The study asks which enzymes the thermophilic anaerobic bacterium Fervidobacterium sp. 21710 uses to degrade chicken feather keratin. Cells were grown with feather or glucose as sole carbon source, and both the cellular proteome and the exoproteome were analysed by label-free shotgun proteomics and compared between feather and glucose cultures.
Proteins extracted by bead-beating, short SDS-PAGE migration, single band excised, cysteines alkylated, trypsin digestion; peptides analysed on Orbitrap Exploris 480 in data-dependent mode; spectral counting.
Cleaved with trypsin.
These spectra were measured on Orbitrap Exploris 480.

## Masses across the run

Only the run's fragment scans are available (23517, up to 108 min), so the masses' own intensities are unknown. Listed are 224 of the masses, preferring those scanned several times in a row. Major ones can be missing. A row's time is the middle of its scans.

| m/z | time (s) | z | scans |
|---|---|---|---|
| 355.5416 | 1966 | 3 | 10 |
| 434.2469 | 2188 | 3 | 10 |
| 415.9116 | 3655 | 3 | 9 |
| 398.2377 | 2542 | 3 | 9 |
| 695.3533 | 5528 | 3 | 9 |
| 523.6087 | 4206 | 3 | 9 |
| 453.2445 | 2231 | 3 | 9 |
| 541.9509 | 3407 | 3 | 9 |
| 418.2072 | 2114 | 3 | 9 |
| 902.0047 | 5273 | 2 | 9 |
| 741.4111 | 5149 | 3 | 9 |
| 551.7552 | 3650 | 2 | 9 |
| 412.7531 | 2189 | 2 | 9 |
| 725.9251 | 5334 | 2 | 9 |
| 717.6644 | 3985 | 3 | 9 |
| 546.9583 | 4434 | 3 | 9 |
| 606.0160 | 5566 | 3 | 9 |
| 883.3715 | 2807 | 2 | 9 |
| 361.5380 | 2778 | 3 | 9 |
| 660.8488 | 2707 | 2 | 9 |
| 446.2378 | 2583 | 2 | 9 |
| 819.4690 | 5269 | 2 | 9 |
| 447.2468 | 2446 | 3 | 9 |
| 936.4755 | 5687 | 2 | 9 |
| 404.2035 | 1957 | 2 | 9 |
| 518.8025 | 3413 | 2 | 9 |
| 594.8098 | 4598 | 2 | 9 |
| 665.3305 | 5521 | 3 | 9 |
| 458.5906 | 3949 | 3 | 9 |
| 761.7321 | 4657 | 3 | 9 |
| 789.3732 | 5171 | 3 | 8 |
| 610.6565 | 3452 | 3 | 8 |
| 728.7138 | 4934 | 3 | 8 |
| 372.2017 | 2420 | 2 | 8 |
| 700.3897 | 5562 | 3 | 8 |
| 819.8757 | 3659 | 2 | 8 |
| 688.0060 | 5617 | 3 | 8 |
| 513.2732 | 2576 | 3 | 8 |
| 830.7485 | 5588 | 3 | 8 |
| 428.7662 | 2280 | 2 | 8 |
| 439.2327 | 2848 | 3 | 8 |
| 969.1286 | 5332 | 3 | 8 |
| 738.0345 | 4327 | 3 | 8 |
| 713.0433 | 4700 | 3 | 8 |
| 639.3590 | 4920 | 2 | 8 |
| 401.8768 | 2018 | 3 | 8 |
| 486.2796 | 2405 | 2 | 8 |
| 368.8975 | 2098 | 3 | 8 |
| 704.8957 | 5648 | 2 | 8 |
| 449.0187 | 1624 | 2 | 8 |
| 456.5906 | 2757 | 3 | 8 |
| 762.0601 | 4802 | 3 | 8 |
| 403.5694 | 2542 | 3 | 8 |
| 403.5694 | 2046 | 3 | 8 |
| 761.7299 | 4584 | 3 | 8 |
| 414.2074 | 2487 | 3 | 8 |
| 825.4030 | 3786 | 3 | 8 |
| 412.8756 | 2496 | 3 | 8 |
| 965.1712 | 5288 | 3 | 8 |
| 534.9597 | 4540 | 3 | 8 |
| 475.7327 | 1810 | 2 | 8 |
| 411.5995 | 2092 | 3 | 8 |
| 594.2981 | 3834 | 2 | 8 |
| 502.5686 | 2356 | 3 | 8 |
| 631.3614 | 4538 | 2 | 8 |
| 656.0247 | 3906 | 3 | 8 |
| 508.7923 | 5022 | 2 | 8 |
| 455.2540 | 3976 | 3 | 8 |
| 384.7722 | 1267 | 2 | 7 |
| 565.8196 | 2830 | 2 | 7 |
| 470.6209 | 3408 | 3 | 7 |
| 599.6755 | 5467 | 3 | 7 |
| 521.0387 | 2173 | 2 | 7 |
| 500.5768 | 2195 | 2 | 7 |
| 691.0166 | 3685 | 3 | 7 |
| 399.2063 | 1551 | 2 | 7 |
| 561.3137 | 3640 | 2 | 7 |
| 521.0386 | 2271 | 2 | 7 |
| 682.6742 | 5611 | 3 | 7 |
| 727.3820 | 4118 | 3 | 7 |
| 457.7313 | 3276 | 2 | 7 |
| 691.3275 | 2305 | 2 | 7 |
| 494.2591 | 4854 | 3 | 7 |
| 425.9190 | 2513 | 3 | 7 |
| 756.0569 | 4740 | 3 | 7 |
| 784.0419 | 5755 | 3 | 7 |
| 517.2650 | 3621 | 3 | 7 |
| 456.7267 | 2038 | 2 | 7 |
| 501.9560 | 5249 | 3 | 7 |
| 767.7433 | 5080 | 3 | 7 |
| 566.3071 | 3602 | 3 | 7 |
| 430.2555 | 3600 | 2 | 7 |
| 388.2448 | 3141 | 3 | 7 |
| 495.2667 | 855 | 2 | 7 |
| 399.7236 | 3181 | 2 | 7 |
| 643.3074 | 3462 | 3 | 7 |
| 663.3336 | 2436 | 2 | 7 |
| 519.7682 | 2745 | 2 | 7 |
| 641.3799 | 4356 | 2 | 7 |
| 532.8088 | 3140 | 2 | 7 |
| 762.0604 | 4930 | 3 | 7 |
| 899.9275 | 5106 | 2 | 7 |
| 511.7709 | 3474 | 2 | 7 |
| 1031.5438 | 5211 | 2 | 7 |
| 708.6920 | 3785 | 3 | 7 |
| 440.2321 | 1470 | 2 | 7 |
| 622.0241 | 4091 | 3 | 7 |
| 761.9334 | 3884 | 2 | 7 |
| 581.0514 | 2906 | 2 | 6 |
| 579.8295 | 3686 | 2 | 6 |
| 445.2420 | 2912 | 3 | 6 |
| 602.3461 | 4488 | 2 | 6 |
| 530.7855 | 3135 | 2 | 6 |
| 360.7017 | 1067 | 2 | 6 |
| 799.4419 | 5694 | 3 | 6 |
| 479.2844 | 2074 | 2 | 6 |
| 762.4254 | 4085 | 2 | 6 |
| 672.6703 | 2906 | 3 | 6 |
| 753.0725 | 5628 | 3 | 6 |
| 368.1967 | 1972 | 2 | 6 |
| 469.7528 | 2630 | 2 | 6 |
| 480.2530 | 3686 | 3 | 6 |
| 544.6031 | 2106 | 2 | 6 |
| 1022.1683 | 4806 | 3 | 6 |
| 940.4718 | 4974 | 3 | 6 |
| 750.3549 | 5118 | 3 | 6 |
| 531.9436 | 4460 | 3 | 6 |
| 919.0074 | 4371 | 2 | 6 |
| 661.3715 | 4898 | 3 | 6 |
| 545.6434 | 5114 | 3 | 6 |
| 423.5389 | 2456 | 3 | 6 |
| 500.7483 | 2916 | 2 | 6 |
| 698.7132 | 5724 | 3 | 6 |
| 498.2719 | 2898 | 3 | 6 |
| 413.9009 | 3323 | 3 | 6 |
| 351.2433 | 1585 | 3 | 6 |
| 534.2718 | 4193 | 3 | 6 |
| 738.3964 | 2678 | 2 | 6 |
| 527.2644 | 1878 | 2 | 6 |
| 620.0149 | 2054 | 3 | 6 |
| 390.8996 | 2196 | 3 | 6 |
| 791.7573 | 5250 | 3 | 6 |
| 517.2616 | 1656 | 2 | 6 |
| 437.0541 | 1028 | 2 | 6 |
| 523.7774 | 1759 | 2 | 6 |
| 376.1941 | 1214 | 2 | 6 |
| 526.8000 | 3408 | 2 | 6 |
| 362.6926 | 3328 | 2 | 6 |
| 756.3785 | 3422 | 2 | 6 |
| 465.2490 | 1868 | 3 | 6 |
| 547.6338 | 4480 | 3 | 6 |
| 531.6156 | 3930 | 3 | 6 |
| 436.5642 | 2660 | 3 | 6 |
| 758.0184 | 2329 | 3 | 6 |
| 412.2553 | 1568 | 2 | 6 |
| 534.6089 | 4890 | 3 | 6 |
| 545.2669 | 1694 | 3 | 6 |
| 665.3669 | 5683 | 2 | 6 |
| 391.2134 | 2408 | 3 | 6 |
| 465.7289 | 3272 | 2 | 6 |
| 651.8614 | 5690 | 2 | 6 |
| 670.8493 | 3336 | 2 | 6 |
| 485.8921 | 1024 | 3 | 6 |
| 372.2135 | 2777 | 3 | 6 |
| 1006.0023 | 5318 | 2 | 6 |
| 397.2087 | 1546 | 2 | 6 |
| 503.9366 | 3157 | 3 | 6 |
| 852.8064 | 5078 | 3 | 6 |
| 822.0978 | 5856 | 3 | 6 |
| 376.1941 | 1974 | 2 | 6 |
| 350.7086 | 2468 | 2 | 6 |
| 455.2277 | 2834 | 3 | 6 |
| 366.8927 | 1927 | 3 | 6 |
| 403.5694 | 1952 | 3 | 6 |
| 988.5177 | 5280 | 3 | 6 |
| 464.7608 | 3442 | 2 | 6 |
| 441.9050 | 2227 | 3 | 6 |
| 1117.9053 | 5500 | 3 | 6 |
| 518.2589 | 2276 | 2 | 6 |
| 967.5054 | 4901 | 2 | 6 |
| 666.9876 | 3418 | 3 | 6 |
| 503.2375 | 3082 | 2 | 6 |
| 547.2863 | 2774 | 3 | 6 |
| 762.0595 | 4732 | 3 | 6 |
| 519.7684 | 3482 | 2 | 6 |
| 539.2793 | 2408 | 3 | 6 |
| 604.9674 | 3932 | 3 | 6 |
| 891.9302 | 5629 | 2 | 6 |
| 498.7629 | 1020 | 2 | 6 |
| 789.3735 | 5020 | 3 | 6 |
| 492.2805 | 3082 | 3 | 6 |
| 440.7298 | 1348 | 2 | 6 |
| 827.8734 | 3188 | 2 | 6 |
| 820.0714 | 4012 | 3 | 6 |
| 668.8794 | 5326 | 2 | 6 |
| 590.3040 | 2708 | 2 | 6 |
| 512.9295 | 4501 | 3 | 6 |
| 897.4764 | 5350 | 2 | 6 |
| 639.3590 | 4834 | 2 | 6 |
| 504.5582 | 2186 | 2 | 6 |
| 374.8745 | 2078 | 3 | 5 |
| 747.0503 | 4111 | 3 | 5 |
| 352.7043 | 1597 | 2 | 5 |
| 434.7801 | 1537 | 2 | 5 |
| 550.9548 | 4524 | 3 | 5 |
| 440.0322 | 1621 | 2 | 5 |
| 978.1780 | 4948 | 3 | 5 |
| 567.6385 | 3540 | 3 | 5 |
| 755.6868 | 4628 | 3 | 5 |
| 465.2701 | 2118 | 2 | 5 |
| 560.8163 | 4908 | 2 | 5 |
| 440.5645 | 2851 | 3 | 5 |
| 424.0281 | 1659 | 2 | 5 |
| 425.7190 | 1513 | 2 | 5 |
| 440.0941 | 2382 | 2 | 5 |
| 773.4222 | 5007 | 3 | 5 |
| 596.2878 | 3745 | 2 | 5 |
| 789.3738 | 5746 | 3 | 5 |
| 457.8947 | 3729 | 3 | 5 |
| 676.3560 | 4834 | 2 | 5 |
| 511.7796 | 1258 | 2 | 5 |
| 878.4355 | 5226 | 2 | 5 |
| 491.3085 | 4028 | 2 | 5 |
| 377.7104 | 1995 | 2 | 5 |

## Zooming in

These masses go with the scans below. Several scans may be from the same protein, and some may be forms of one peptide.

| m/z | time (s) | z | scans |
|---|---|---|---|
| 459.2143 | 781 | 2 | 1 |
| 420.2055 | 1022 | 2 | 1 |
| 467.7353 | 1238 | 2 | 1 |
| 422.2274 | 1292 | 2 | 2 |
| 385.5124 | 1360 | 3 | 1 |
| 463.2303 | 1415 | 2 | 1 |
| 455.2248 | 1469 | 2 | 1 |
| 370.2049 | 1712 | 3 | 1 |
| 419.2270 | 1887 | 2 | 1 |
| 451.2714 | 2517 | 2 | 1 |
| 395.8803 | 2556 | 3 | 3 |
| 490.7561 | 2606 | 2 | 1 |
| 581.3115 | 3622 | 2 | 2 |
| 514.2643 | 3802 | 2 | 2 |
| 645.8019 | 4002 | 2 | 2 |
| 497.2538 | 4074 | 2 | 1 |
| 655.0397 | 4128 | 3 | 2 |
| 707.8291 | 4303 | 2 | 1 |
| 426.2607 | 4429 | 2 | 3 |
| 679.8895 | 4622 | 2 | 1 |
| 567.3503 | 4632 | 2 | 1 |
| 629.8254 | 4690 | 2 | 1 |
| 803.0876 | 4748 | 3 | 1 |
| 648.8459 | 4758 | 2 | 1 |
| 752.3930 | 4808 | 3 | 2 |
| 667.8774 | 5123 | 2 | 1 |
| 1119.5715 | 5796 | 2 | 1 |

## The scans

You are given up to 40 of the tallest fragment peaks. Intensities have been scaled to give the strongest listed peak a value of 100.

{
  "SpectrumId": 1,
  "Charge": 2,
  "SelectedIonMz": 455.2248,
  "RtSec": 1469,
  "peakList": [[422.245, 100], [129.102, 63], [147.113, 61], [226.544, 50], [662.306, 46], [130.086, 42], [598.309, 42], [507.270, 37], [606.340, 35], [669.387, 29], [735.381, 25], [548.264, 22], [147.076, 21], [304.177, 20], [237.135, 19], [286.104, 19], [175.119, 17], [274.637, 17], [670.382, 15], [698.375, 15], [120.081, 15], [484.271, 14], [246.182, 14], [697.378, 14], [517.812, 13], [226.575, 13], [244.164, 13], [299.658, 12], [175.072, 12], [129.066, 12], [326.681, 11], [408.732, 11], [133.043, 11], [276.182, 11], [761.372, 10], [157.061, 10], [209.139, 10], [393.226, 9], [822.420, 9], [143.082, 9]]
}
Proposed peptide: SSEVNFAR
Match confidence: 0.99
Annotated peaks: Imm-F = 120.081, a2 = 147.076, b2-H2O = 157.061, b2 = 175.072, y1 = 175.119, b3-H2O = 286.104, y3 = 393.226, y4 = 507.270, y5 = 606.340, y6 = 735.381, y7 = 822.420

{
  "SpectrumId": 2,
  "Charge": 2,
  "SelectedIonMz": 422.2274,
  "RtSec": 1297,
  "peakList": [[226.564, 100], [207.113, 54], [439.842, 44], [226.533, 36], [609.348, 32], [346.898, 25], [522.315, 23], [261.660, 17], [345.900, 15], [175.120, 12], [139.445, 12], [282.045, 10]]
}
Proposed peptide: SFSPHIR
Match confidence: 0.95
Annotated peaks: y1 = 175.120, a2 = 207.113, y4^2+ = 261.660, y4 = 522.315, y5 = 609.348

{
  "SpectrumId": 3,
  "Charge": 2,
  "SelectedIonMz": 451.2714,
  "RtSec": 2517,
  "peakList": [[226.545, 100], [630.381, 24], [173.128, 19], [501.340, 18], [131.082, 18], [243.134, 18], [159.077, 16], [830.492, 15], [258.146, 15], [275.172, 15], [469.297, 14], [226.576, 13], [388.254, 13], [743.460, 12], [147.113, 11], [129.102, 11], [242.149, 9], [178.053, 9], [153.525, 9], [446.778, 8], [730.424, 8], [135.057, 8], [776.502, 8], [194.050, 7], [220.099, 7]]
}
Proposed peptide: ASIEILQK
Match confidence: 0.99
Annotated peaks: y1-H2O = 129.102, a2 = 131.082, y1 = 147.113, b2 = 159.077, y2-NH3 = 258.146, y2 = 275.172, y3 = 388.254, y4 = 501.340, y5 = 630.381, y6 = 743.460, y7 = 830.492

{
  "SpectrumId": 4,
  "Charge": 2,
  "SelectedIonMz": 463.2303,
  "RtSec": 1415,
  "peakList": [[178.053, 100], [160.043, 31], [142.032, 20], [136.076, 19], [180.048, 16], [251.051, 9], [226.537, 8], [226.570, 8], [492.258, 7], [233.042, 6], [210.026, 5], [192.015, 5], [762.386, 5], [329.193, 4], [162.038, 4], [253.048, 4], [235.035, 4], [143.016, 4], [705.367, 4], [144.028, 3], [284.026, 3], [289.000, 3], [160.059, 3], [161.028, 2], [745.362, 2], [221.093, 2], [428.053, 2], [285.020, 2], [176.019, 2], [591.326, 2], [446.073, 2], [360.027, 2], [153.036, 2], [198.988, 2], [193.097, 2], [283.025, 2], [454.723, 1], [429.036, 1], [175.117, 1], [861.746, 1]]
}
Proposed peptide: YGNVYGPR
Match confidence: 0.99
Annotated peaks: Imm-Y = 136.076, y1 = 175.117, a2 = 193.097, b2 = 221.093, y3 = 329.193, prec-NH3^2+ = 454.723, y4 = 492.258, y5 = 591.326, y6 = 705.367, y7-NH3 = 745.362, y7 = 762.386

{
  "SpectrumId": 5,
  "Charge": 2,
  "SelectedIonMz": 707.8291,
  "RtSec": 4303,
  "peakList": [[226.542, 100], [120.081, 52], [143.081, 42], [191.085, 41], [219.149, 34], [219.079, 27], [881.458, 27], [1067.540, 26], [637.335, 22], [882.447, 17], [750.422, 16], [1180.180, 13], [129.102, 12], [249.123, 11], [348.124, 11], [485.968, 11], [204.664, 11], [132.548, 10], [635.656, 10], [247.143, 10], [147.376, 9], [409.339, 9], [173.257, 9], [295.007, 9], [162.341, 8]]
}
Proposed peptide: SMEWMIQQAYK
Match confidence: 0.99
Annotated peaks: y1-H2O = 129.102, a2 = 191.085, b2 = 219.079, b3 = 348.124, y5 = 637.335, y6 = 750.422, y7 = 881.458, y8 = 1067.540

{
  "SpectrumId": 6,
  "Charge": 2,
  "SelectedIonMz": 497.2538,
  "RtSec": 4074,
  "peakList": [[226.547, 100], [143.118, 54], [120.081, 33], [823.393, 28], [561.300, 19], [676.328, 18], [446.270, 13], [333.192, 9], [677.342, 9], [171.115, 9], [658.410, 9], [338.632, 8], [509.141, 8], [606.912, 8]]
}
Proposed peptide: GIFDDLGTR
Match confidence: 0.99
Annotated peaks: Imm-F = 120.081, a2 = 143.118, b2 = 171.115, y3 = 333.192, y4 = 446.270, y5 = 561.300, y6 = 676.328, y7 = 823.393

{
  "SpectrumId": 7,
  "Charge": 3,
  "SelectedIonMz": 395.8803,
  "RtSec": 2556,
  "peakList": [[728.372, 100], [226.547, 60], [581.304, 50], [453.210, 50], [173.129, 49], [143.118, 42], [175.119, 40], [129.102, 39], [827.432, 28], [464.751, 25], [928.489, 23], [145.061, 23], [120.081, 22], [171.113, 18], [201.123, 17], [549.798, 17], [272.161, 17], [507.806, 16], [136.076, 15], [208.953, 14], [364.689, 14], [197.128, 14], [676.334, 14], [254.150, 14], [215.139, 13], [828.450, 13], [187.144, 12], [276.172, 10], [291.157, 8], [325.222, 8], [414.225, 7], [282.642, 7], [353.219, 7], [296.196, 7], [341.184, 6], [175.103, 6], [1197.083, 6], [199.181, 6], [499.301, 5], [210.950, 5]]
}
Proposed peptide: SGLTVFKYDR
Match confidence: 0.99
Annotated peaks: Imm-F = 120.081, Imm-Y = 136.076, internal GL-CO = 143.118, b2 = 145.061, internal GL = 171.113, internal TV-CO = 173.129, y1 = 175.119, internal LT-CO = 187.144, internal LT-H2O = 197.128, internal TV = 201.123, internal LT = 215.139, internal GLT-H2O = 254.150, internal GLT = 272.161, internal FK = 276.172, y4-NH3^2+ = 282.642, y4^2+ = 291.157, b4-H2O = 341.184, y5^2+ = 364.689, y6^2+ = 414.225, y3 = 453.210, y7^2+ = 464.751, y9^2+ = 549.798, y4 = 581.304, y5 = 728.372, y6 = 827.432, y7 = 928.489

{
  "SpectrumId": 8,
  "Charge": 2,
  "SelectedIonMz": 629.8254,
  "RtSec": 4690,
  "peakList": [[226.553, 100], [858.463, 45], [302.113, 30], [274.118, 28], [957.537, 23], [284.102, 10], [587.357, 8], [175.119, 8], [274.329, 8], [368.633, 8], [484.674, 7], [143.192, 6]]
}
Proposed peptide: DWVGVDVDVVR
Match confidence: 0.90
Annotated peaks: y1 = 175.119, a2 = 274.118, b2-H2O = 284.102, b2 = 302.113, y5 = 587.357, y8 = 858.463, y9 = 957.537

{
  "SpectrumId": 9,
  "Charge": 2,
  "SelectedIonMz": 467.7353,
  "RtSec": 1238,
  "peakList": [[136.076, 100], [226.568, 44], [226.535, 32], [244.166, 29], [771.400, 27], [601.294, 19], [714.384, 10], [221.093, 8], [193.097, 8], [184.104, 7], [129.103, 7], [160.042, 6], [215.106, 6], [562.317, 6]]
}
Proposed peptide: YGINENPK
Match confidence: 0.99
Annotated peaks: y1-H2O = 129.103, Imm-Y = 136.076, a2 = 193.097, b2 = 221.093, y2 = 244.166, y5 = 601.294, y6 = 714.384, y7 = 771.400

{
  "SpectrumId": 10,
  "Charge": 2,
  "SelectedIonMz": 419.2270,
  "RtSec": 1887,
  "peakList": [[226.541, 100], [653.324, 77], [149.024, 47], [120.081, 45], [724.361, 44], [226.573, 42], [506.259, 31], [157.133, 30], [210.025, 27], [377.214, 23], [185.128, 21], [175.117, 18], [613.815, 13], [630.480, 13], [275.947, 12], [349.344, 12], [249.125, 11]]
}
Proposed peptide: LAFETTR
Match confidence: 0.99
Annotated peaks: Imm-F = 120.081, a2 = 157.133, y1 = 175.117, b2 = 185.128, y3 = 377.214, y4 = 506.259, y5 = 653.324, y6 = 724.361

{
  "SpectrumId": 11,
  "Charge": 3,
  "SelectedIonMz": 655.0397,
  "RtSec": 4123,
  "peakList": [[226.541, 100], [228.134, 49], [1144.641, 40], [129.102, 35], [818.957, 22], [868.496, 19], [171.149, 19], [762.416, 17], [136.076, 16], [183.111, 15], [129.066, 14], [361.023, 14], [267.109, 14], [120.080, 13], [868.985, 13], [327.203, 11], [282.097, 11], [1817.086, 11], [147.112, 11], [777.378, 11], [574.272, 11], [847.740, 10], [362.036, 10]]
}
Proposed peptide: GAVVILEHPSYVYLFKK
Match confidence: 0.90
Annotated peaks: Imm-F = 120.080, b2 = 129.066, y1-H2O = 129.102, Imm-Y = 136.076, y1 = 147.112, b3 = 228.134, internal EH = 267.109, b4 = 327.203, y12^2+ = 762.416, y13^2+ = 818.957, y14^2+ = 868.496, y9 = 1144.641

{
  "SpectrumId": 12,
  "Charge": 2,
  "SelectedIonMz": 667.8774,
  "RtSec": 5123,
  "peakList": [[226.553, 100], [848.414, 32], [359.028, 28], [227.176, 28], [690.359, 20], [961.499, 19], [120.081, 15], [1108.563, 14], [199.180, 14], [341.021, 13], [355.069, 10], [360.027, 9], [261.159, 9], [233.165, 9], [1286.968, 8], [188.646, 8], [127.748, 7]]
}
Proposed peptide: ILFLGTPEFAAR
Match confidence: 0.90
Annotated peaks: Imm-F = 120.081, a2 = 199.180, b2 = 227.176, internal LF = 261.159, y6 = 690.359, y8 = 848.414, y9 = 961.499, y10 = 1108.563

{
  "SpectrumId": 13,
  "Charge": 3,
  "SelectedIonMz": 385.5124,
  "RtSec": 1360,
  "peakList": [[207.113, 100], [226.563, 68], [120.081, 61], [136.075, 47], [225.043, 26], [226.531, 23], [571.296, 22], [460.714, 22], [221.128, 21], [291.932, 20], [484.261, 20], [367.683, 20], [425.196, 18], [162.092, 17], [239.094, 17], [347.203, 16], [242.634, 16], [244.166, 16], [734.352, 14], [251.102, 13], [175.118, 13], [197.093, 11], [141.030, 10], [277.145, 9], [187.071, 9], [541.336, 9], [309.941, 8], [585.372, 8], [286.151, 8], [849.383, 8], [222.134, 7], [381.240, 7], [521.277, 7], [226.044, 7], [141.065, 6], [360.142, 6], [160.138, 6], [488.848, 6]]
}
Proposed peptide: SFADYSHTAR
Match confidence: 0.99
Annotated peaks: Imm-F = 120.081, Imm-Y = 136.075, y1 = 175.118, internal AD = 187.071, a2 = 207.113, y4^2+ = 242.634, internal YS = 251.102, y5-H2O^2+ = 277.145, y5^2+ = 286.151, y3 = 347.203, y6^2+ = 367.683, y7^2+ = 425.196, y8^2+ = 460.714, y4 = 484.261, y5 = 571.296, y6 = 734.352, y7 = 849.383

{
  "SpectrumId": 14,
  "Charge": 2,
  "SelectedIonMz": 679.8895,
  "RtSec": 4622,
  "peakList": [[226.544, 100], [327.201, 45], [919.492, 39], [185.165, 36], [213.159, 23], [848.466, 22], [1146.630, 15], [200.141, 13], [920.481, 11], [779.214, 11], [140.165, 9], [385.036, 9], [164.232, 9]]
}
Proposed peptide: LVNIALVQEMTK
Match confidence: 0.90
Annotated peaks: a2 = 185.165, b2 = 213.159, b3 = 327.201, y7 = 848.466, y8 = 919.492, y10 = 1146.630

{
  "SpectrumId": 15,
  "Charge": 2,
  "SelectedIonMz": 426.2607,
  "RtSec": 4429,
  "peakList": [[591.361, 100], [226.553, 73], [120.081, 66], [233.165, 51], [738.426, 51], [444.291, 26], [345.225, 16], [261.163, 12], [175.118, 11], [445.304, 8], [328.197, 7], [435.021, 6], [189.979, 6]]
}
Proposed peptide: IFFVGLR
Match confidence: 0.99
Annotated peaks: Imm-F = 120.081, y1 = 175.118, a2 = 233.165, b2 = 261.163, y3-NH3 = 328.197, y3 = 345.225, y4 = 444.291, y5 = 591.361, y6 = 738.426

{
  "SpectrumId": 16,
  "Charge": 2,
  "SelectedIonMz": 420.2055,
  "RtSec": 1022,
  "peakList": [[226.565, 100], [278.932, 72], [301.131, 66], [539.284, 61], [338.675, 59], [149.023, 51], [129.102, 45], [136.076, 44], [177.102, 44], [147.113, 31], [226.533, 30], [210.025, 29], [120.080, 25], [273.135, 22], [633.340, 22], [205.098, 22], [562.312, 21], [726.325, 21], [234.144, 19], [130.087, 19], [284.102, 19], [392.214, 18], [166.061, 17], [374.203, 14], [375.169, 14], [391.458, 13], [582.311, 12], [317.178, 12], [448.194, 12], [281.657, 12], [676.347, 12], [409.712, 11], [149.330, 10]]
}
Proposed peptide: YHFGTSK
Match confidence: 0.98
Annotated peaks: Imm-F = 120.080, y1-H2O = 129.102, y1-NH3 = 130.087, Imm-Y = 136.076, y1 = 147.113, internal FG-CO = 177.102, internal FG = 205.098, y2 = 234.144, a2 = 273.135, b2 = 301.131, y6^2+ = 338.675, y4-H2O = 374.203, y4 = 392.214, b3 = 448.194, y5 = 539.284, y6 = 676.347

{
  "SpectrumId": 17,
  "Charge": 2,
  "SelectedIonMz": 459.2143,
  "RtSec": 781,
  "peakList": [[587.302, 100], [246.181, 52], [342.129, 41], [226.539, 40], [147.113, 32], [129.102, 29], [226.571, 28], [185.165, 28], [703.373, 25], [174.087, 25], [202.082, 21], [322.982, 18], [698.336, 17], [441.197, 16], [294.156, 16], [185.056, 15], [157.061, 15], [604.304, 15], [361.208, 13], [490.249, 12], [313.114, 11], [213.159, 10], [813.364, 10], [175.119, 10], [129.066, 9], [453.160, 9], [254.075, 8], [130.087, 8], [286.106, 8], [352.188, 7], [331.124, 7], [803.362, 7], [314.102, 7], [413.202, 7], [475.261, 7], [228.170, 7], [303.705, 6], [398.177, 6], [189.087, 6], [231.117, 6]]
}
Proposed peptide: NSEPEDVK
Match confidence: 0.98
Annotated peaks: y1-H2O = 129.102, y1-NH3 = 130.087, y1 = 147.113, a2 = 174.087, b2-NH3 = 185.056, b2 = 202.082, y2-H2O = 228.170, y2 = 246.181, y5^2+ = 294.156, b3-H2O = 313.114, b3-NH3 = 314.102, b3 = 331.124, internal PED = 342.129, y3 = 361.208, internal PEDV = 441.197, y4 = 490.249, y5 = 587.302, y6-H2O = 698.336

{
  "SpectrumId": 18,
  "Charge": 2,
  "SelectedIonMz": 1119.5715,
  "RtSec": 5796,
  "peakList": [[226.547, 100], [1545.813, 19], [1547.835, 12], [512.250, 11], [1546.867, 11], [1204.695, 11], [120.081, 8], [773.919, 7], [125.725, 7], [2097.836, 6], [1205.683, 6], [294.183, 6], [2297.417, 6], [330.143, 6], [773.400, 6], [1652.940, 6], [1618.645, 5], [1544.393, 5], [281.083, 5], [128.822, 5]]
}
Proposed peptide: [Gln->pyro-Glu]-QAFLSYPDEPLSTGKDVLFK
Match confidence: 0.60
Annotated peaks: Imm-F = 120.081, y2 = 294.183, b3 = 330.143, b5-H2O = 512.250, y14^2+ = 773.400, y11 = 1204.695, y14 = 1545.813

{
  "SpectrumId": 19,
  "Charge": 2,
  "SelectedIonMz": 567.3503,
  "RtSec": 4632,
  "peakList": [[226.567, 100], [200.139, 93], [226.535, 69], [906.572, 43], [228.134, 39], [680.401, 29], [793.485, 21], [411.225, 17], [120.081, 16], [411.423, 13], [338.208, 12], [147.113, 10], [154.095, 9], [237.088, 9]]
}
Proposed peptide: NILLLGVTYK
Match confidence: 0.99
Annotated peaks: y1 = 147.113, a2 = 200.139, b2 = 228.134, y3 = 411.225, y6 = 680.401, y7 = 793.485, y8 = 906.572

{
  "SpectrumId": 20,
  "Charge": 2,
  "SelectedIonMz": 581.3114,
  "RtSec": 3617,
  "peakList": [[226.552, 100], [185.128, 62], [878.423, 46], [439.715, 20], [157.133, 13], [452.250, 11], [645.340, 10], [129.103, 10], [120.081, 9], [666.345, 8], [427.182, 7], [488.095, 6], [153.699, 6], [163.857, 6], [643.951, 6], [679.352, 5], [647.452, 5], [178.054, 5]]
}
Proposed peptide: IAVPDDVTGFK
Match confidence: 0.90
Annotated peaks: Imm-F = 120.081, y1-H2O = 129.103, a2 = 157.133, b2 = 185.128, internal VPDD = 427.182, y8^2+ = 439.715, y4 = 452.250, y6 = 666.345, y8 = 878.423

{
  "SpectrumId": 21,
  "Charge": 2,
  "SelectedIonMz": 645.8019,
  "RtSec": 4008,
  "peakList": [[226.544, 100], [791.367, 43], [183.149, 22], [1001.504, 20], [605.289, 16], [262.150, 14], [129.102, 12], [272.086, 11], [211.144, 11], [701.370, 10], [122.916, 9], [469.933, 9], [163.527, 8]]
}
Proposed peptide: DSSPIWLDDSR
Match confidence: 0.90
Annotated peaks: y2 = 262.150, b3-H2O = 272.086, y5 = 605.289, y6 = 791.367, y8 = 1001.504

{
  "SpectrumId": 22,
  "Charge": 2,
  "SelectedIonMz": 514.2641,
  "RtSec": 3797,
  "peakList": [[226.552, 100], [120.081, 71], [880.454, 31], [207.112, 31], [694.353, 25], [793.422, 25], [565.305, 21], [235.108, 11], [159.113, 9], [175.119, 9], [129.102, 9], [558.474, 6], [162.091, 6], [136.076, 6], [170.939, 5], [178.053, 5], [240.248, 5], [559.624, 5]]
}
Proposed peptide: FSVENYLR
Match confidence: 0.99
Annotated peaks: Imm-F = 120.081, Imm-Y = 136.076, y1 = 175.119, a2 = 207.112, b2 = 235.108, y4 = 565.305, y5 = 694.353, y6 = 793.422, y7 = 880.454

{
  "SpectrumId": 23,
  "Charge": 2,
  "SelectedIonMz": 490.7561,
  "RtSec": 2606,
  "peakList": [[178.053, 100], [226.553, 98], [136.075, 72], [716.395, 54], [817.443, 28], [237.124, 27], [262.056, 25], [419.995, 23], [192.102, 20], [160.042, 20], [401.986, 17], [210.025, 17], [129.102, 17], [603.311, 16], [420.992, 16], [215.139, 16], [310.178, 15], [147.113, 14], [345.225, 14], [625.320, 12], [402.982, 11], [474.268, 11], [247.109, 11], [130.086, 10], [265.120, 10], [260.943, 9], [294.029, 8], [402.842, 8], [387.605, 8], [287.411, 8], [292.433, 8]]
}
Proposed peptide: YTLEEGLR
Match confidence: 0.99
Annotated peaks: Imm-Y = 136.075, a2 = 237.124, b2-H2O = 247.109, b2 = 265.120, y3 = 345.225, y4 = 474.268, y5 = 603.311, y6 = 716.395, y7 = 817.443

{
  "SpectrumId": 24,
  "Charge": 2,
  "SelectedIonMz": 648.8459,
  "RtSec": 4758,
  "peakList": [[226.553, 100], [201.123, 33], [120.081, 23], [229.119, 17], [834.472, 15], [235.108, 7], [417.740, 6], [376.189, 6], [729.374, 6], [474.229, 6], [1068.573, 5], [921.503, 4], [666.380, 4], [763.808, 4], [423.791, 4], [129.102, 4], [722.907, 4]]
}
Proposed peptide: DIFSPAAAYITK
Match confidence: 0.90
Annotated peaks: Imm-F = 120.081, y1-H2O = 129.102, a2 = 201.123, b2 = 229.119, internal FS = 235.108, b3 = 376.189, y8^2+ = 417.740, y6 = 666.380, y8 = 834.472, y9 = 921.503, y10 = 1068.573

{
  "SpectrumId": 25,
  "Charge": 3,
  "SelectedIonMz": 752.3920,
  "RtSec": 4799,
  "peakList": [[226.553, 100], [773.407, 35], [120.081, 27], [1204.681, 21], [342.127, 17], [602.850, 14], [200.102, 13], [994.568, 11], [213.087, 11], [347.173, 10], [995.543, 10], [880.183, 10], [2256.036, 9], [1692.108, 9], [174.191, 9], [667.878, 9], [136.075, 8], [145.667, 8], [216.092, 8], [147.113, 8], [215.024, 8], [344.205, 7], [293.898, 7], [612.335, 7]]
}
Proposed peptide: QAFLSYPDEPLSTGKDVLFK
Match confidence: 0.90
Annotated peaks: Imm-F = 120.081, Imm-Y = 136.075, y1 = 147.113, b2 = 200.102, internal PDE = 342.127, b3 = 347.173, y11^2+ = 602.850, y14^2+ = 773.407, y9 = 994.568, y11 = 1204.681

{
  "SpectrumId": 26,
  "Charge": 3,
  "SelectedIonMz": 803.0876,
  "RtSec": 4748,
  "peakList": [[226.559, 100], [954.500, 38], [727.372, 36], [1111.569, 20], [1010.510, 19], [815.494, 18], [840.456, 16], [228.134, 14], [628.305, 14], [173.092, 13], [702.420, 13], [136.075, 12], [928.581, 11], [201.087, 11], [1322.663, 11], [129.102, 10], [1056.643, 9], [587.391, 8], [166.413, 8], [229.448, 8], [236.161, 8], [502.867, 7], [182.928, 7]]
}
Proposed peptide: ERGDGLVINIGTATGTTTNELFK
Match confidence: 0.90
Annotated peaks: y1-H2O = 129.102, b6 = 628.305, b7 = 727.372, b8 = 840.456, b9 = 954.500, y9 = 1010.510, y10 = 1111.569, y13-H2O = 1322.663

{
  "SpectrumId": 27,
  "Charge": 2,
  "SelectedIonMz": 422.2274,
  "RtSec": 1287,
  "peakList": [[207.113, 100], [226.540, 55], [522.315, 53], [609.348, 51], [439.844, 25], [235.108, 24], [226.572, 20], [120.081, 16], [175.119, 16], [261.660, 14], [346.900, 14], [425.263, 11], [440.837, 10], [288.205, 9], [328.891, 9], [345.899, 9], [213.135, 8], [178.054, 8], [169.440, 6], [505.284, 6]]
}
The same precursor as scan 2 and at about the same time. Recurring here: that scan's y1, y4, y4^2+ and y5.
Proposed peptide: SFSPHIR
Match confidence: 0.99
Annotated peaks: Imm-F = 120.081, y1 = 175.119, a2 = 207.113, b2 = 235.108, y4^2+ = 261.660, y2 = 288.205, y3 = 425.263, y4-NH3 = 505.284, y4 = 522.315, y5 = 609.348

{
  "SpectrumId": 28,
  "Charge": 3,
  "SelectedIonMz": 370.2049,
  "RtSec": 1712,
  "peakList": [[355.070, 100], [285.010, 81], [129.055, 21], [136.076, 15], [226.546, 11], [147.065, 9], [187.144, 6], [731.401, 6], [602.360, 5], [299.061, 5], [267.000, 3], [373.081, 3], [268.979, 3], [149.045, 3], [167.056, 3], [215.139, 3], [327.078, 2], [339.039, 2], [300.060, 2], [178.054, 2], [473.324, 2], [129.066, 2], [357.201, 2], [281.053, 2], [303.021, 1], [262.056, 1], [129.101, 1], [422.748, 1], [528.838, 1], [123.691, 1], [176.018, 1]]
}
Against scan 23, this peptide measures about 128.10 Da heavier. Shifted by that mass: scan 23's y3 to 473.324 (y4 here), y4 to 602.360 (y5 here), y5 to 731.401 (y6 here).
Proposed peptide: YTLEEGLRK
Match confidence: 0.90
Annotated peaks: y1-H2O = 129.101, Imm-Y = 136.076, y6-H2O^2+ = 357.201, y7^2+ = 422.748, y4 = 473.324, y5 = 602.360, y6 = 731.401

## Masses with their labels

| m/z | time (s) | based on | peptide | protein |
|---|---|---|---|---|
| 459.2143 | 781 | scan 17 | NSEPEDVK | Thiamine-phosphate synthase (A0A172T2F6) |
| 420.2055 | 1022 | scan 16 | YHFGTSK | Adenosyl-chloride synthase (A0A172T309) |
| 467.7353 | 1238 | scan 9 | YGINENPK | S9 family peptidase (A0A7V4FH45) |
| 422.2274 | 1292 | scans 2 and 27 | SFSPHIR | a variant or close relative of Thiamine-phosphate synthase (A0A172T2F6) |
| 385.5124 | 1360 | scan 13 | SFADYSHTAR | Thiamine-phosphate synthase (A0A172T2F6) |
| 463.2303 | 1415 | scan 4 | YGNVYGPR | SDR family oxidoreductase (A0A7V4KCZ0) |
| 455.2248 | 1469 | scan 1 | SSEVNFAR | ABC transporter substrate-binding protein (A0A172T410) |
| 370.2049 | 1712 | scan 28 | YTLEEGLRK | SDR family oxidoreductase (A0A7V4KCZ0) |
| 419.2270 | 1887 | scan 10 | LAFETTR | a variant or close relative of Thiamine-phosphate synthase (A0A172T2F6) |
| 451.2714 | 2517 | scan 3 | ASIEILQK | Thiamine-phosphate synthase (A0A172T2F6) |
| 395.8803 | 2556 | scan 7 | SGLTVFKYDR | Thiamine-phosphate synthase (A0A172T2F6) |
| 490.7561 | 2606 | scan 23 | YTLEEGLR | SDR family oxidoreductase (A0A7V4KCZ0) |
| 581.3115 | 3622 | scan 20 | IAVPDDVTGFK | ABC transporter substrate-binding protein (A0A172T410) |
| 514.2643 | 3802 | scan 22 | FSVENYLR | SDR family oxidoreductase (A0A7V4KCZ0) |
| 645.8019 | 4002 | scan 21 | DSSPIWLDDSR | S9 family peptidase (A0A7V4FH45) |
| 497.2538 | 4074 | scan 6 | GIFDDLGTR | Adenosyl-chloride synthase (A0A172T309) |
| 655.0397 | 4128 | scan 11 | GAVVILEHPSYVYLFKK | ABC transporter substrate-binding protein (A0A172T4Z2) |
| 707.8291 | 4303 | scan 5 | SMEWMIQQAYK | Thiamine-phosphate synthase (A0A172T2F6) |
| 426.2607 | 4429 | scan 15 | IFFVGLR | S9 family peptidase (A0A7V4FH45) |
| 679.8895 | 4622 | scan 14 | LVNIALVQEMTK | Nucleotide sugar dehydrogenase (A0A7V4KEP1) |
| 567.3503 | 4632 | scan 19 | NILLLGVTYK | Nucleotide sugar dehydrogenase (A0A7V4KEP1) |
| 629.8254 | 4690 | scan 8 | DWVGVDVDVVR | ABC transporter substrate-binding protein (A0A172T410) |
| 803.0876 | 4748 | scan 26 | ERGDGLVINIGTATGTTTNELFK | SDR family oxidoreductase (A0A7V4KCZ0) |
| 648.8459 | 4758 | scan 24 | DIFSPAAAYITK | Adenosyl-chloride synthase (A0A172T309) |
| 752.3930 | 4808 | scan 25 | QAFLSYPDEPLSTGKDVLFK | ABC transporter substrate-binding protein (A0A172T410) |
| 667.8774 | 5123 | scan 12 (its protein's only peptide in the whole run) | ILFLGTPEFAAR | fmt (rests on one peptide) |
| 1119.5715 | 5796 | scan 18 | [Gln->pyro-Glu]-QAFLSYPDEPLSTGKDVLFK (uncertain) | ABC transporter substrate-binding protein (A0A172T410), if the peptide is right |

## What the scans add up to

- Scans 1, 8, 20 and 25: 4 peptides of ABC transporter substrate-binding protein (JM64_06885, A0A172T410, Fervidobacterium pennivorans). These scans cover residues 281-291, 333-352, 355-362 and 392-402 of its 488 residues. Scan 18 may belong here too.
- Scans 2, 3, 5, 7, 10, 13, 17 and 27: 7 peptides of Thiamine-phosphate synthase (JM64_03415, A0A172T2F6, Fervidobacterium pennivorans) or of its close relatives.
- Scans 4, 22, 23, 26 and 28: 5 peptides of SDR family oxidoreductase (ENT78_04800, A0A7V4KCZ0, Fervidobacterium pennivorans). These scans cover residues 149-156, 171-178, 228-250 and 292-300 of its 311 residues.
- Scans 6, 16 and 24: 3 peptides of Adenosyl-chloride synthase (JM64_04980, A0A172T309, Fervidobacterium pennivorans). These scans cover residues 113-119 and 125-145 of its 252 residues.
- Scans 9, 15 and 21: 3 peptides of S9 family peptidase (ENU12_04865, A0A7V4FH45, Fervidobacterium pennivorans). These scans cover residues 64-74, 276-283 and 369-375 of its 481 residues.
- Scans 14 and 19: 2 peptides of Nucleotide sugar dehydrogenase (ENT78_09820, A0A7V4KEP1, Fervidobacterium pennivorans). These scans cover residues 224-235 and 326-335 of its 432 residues.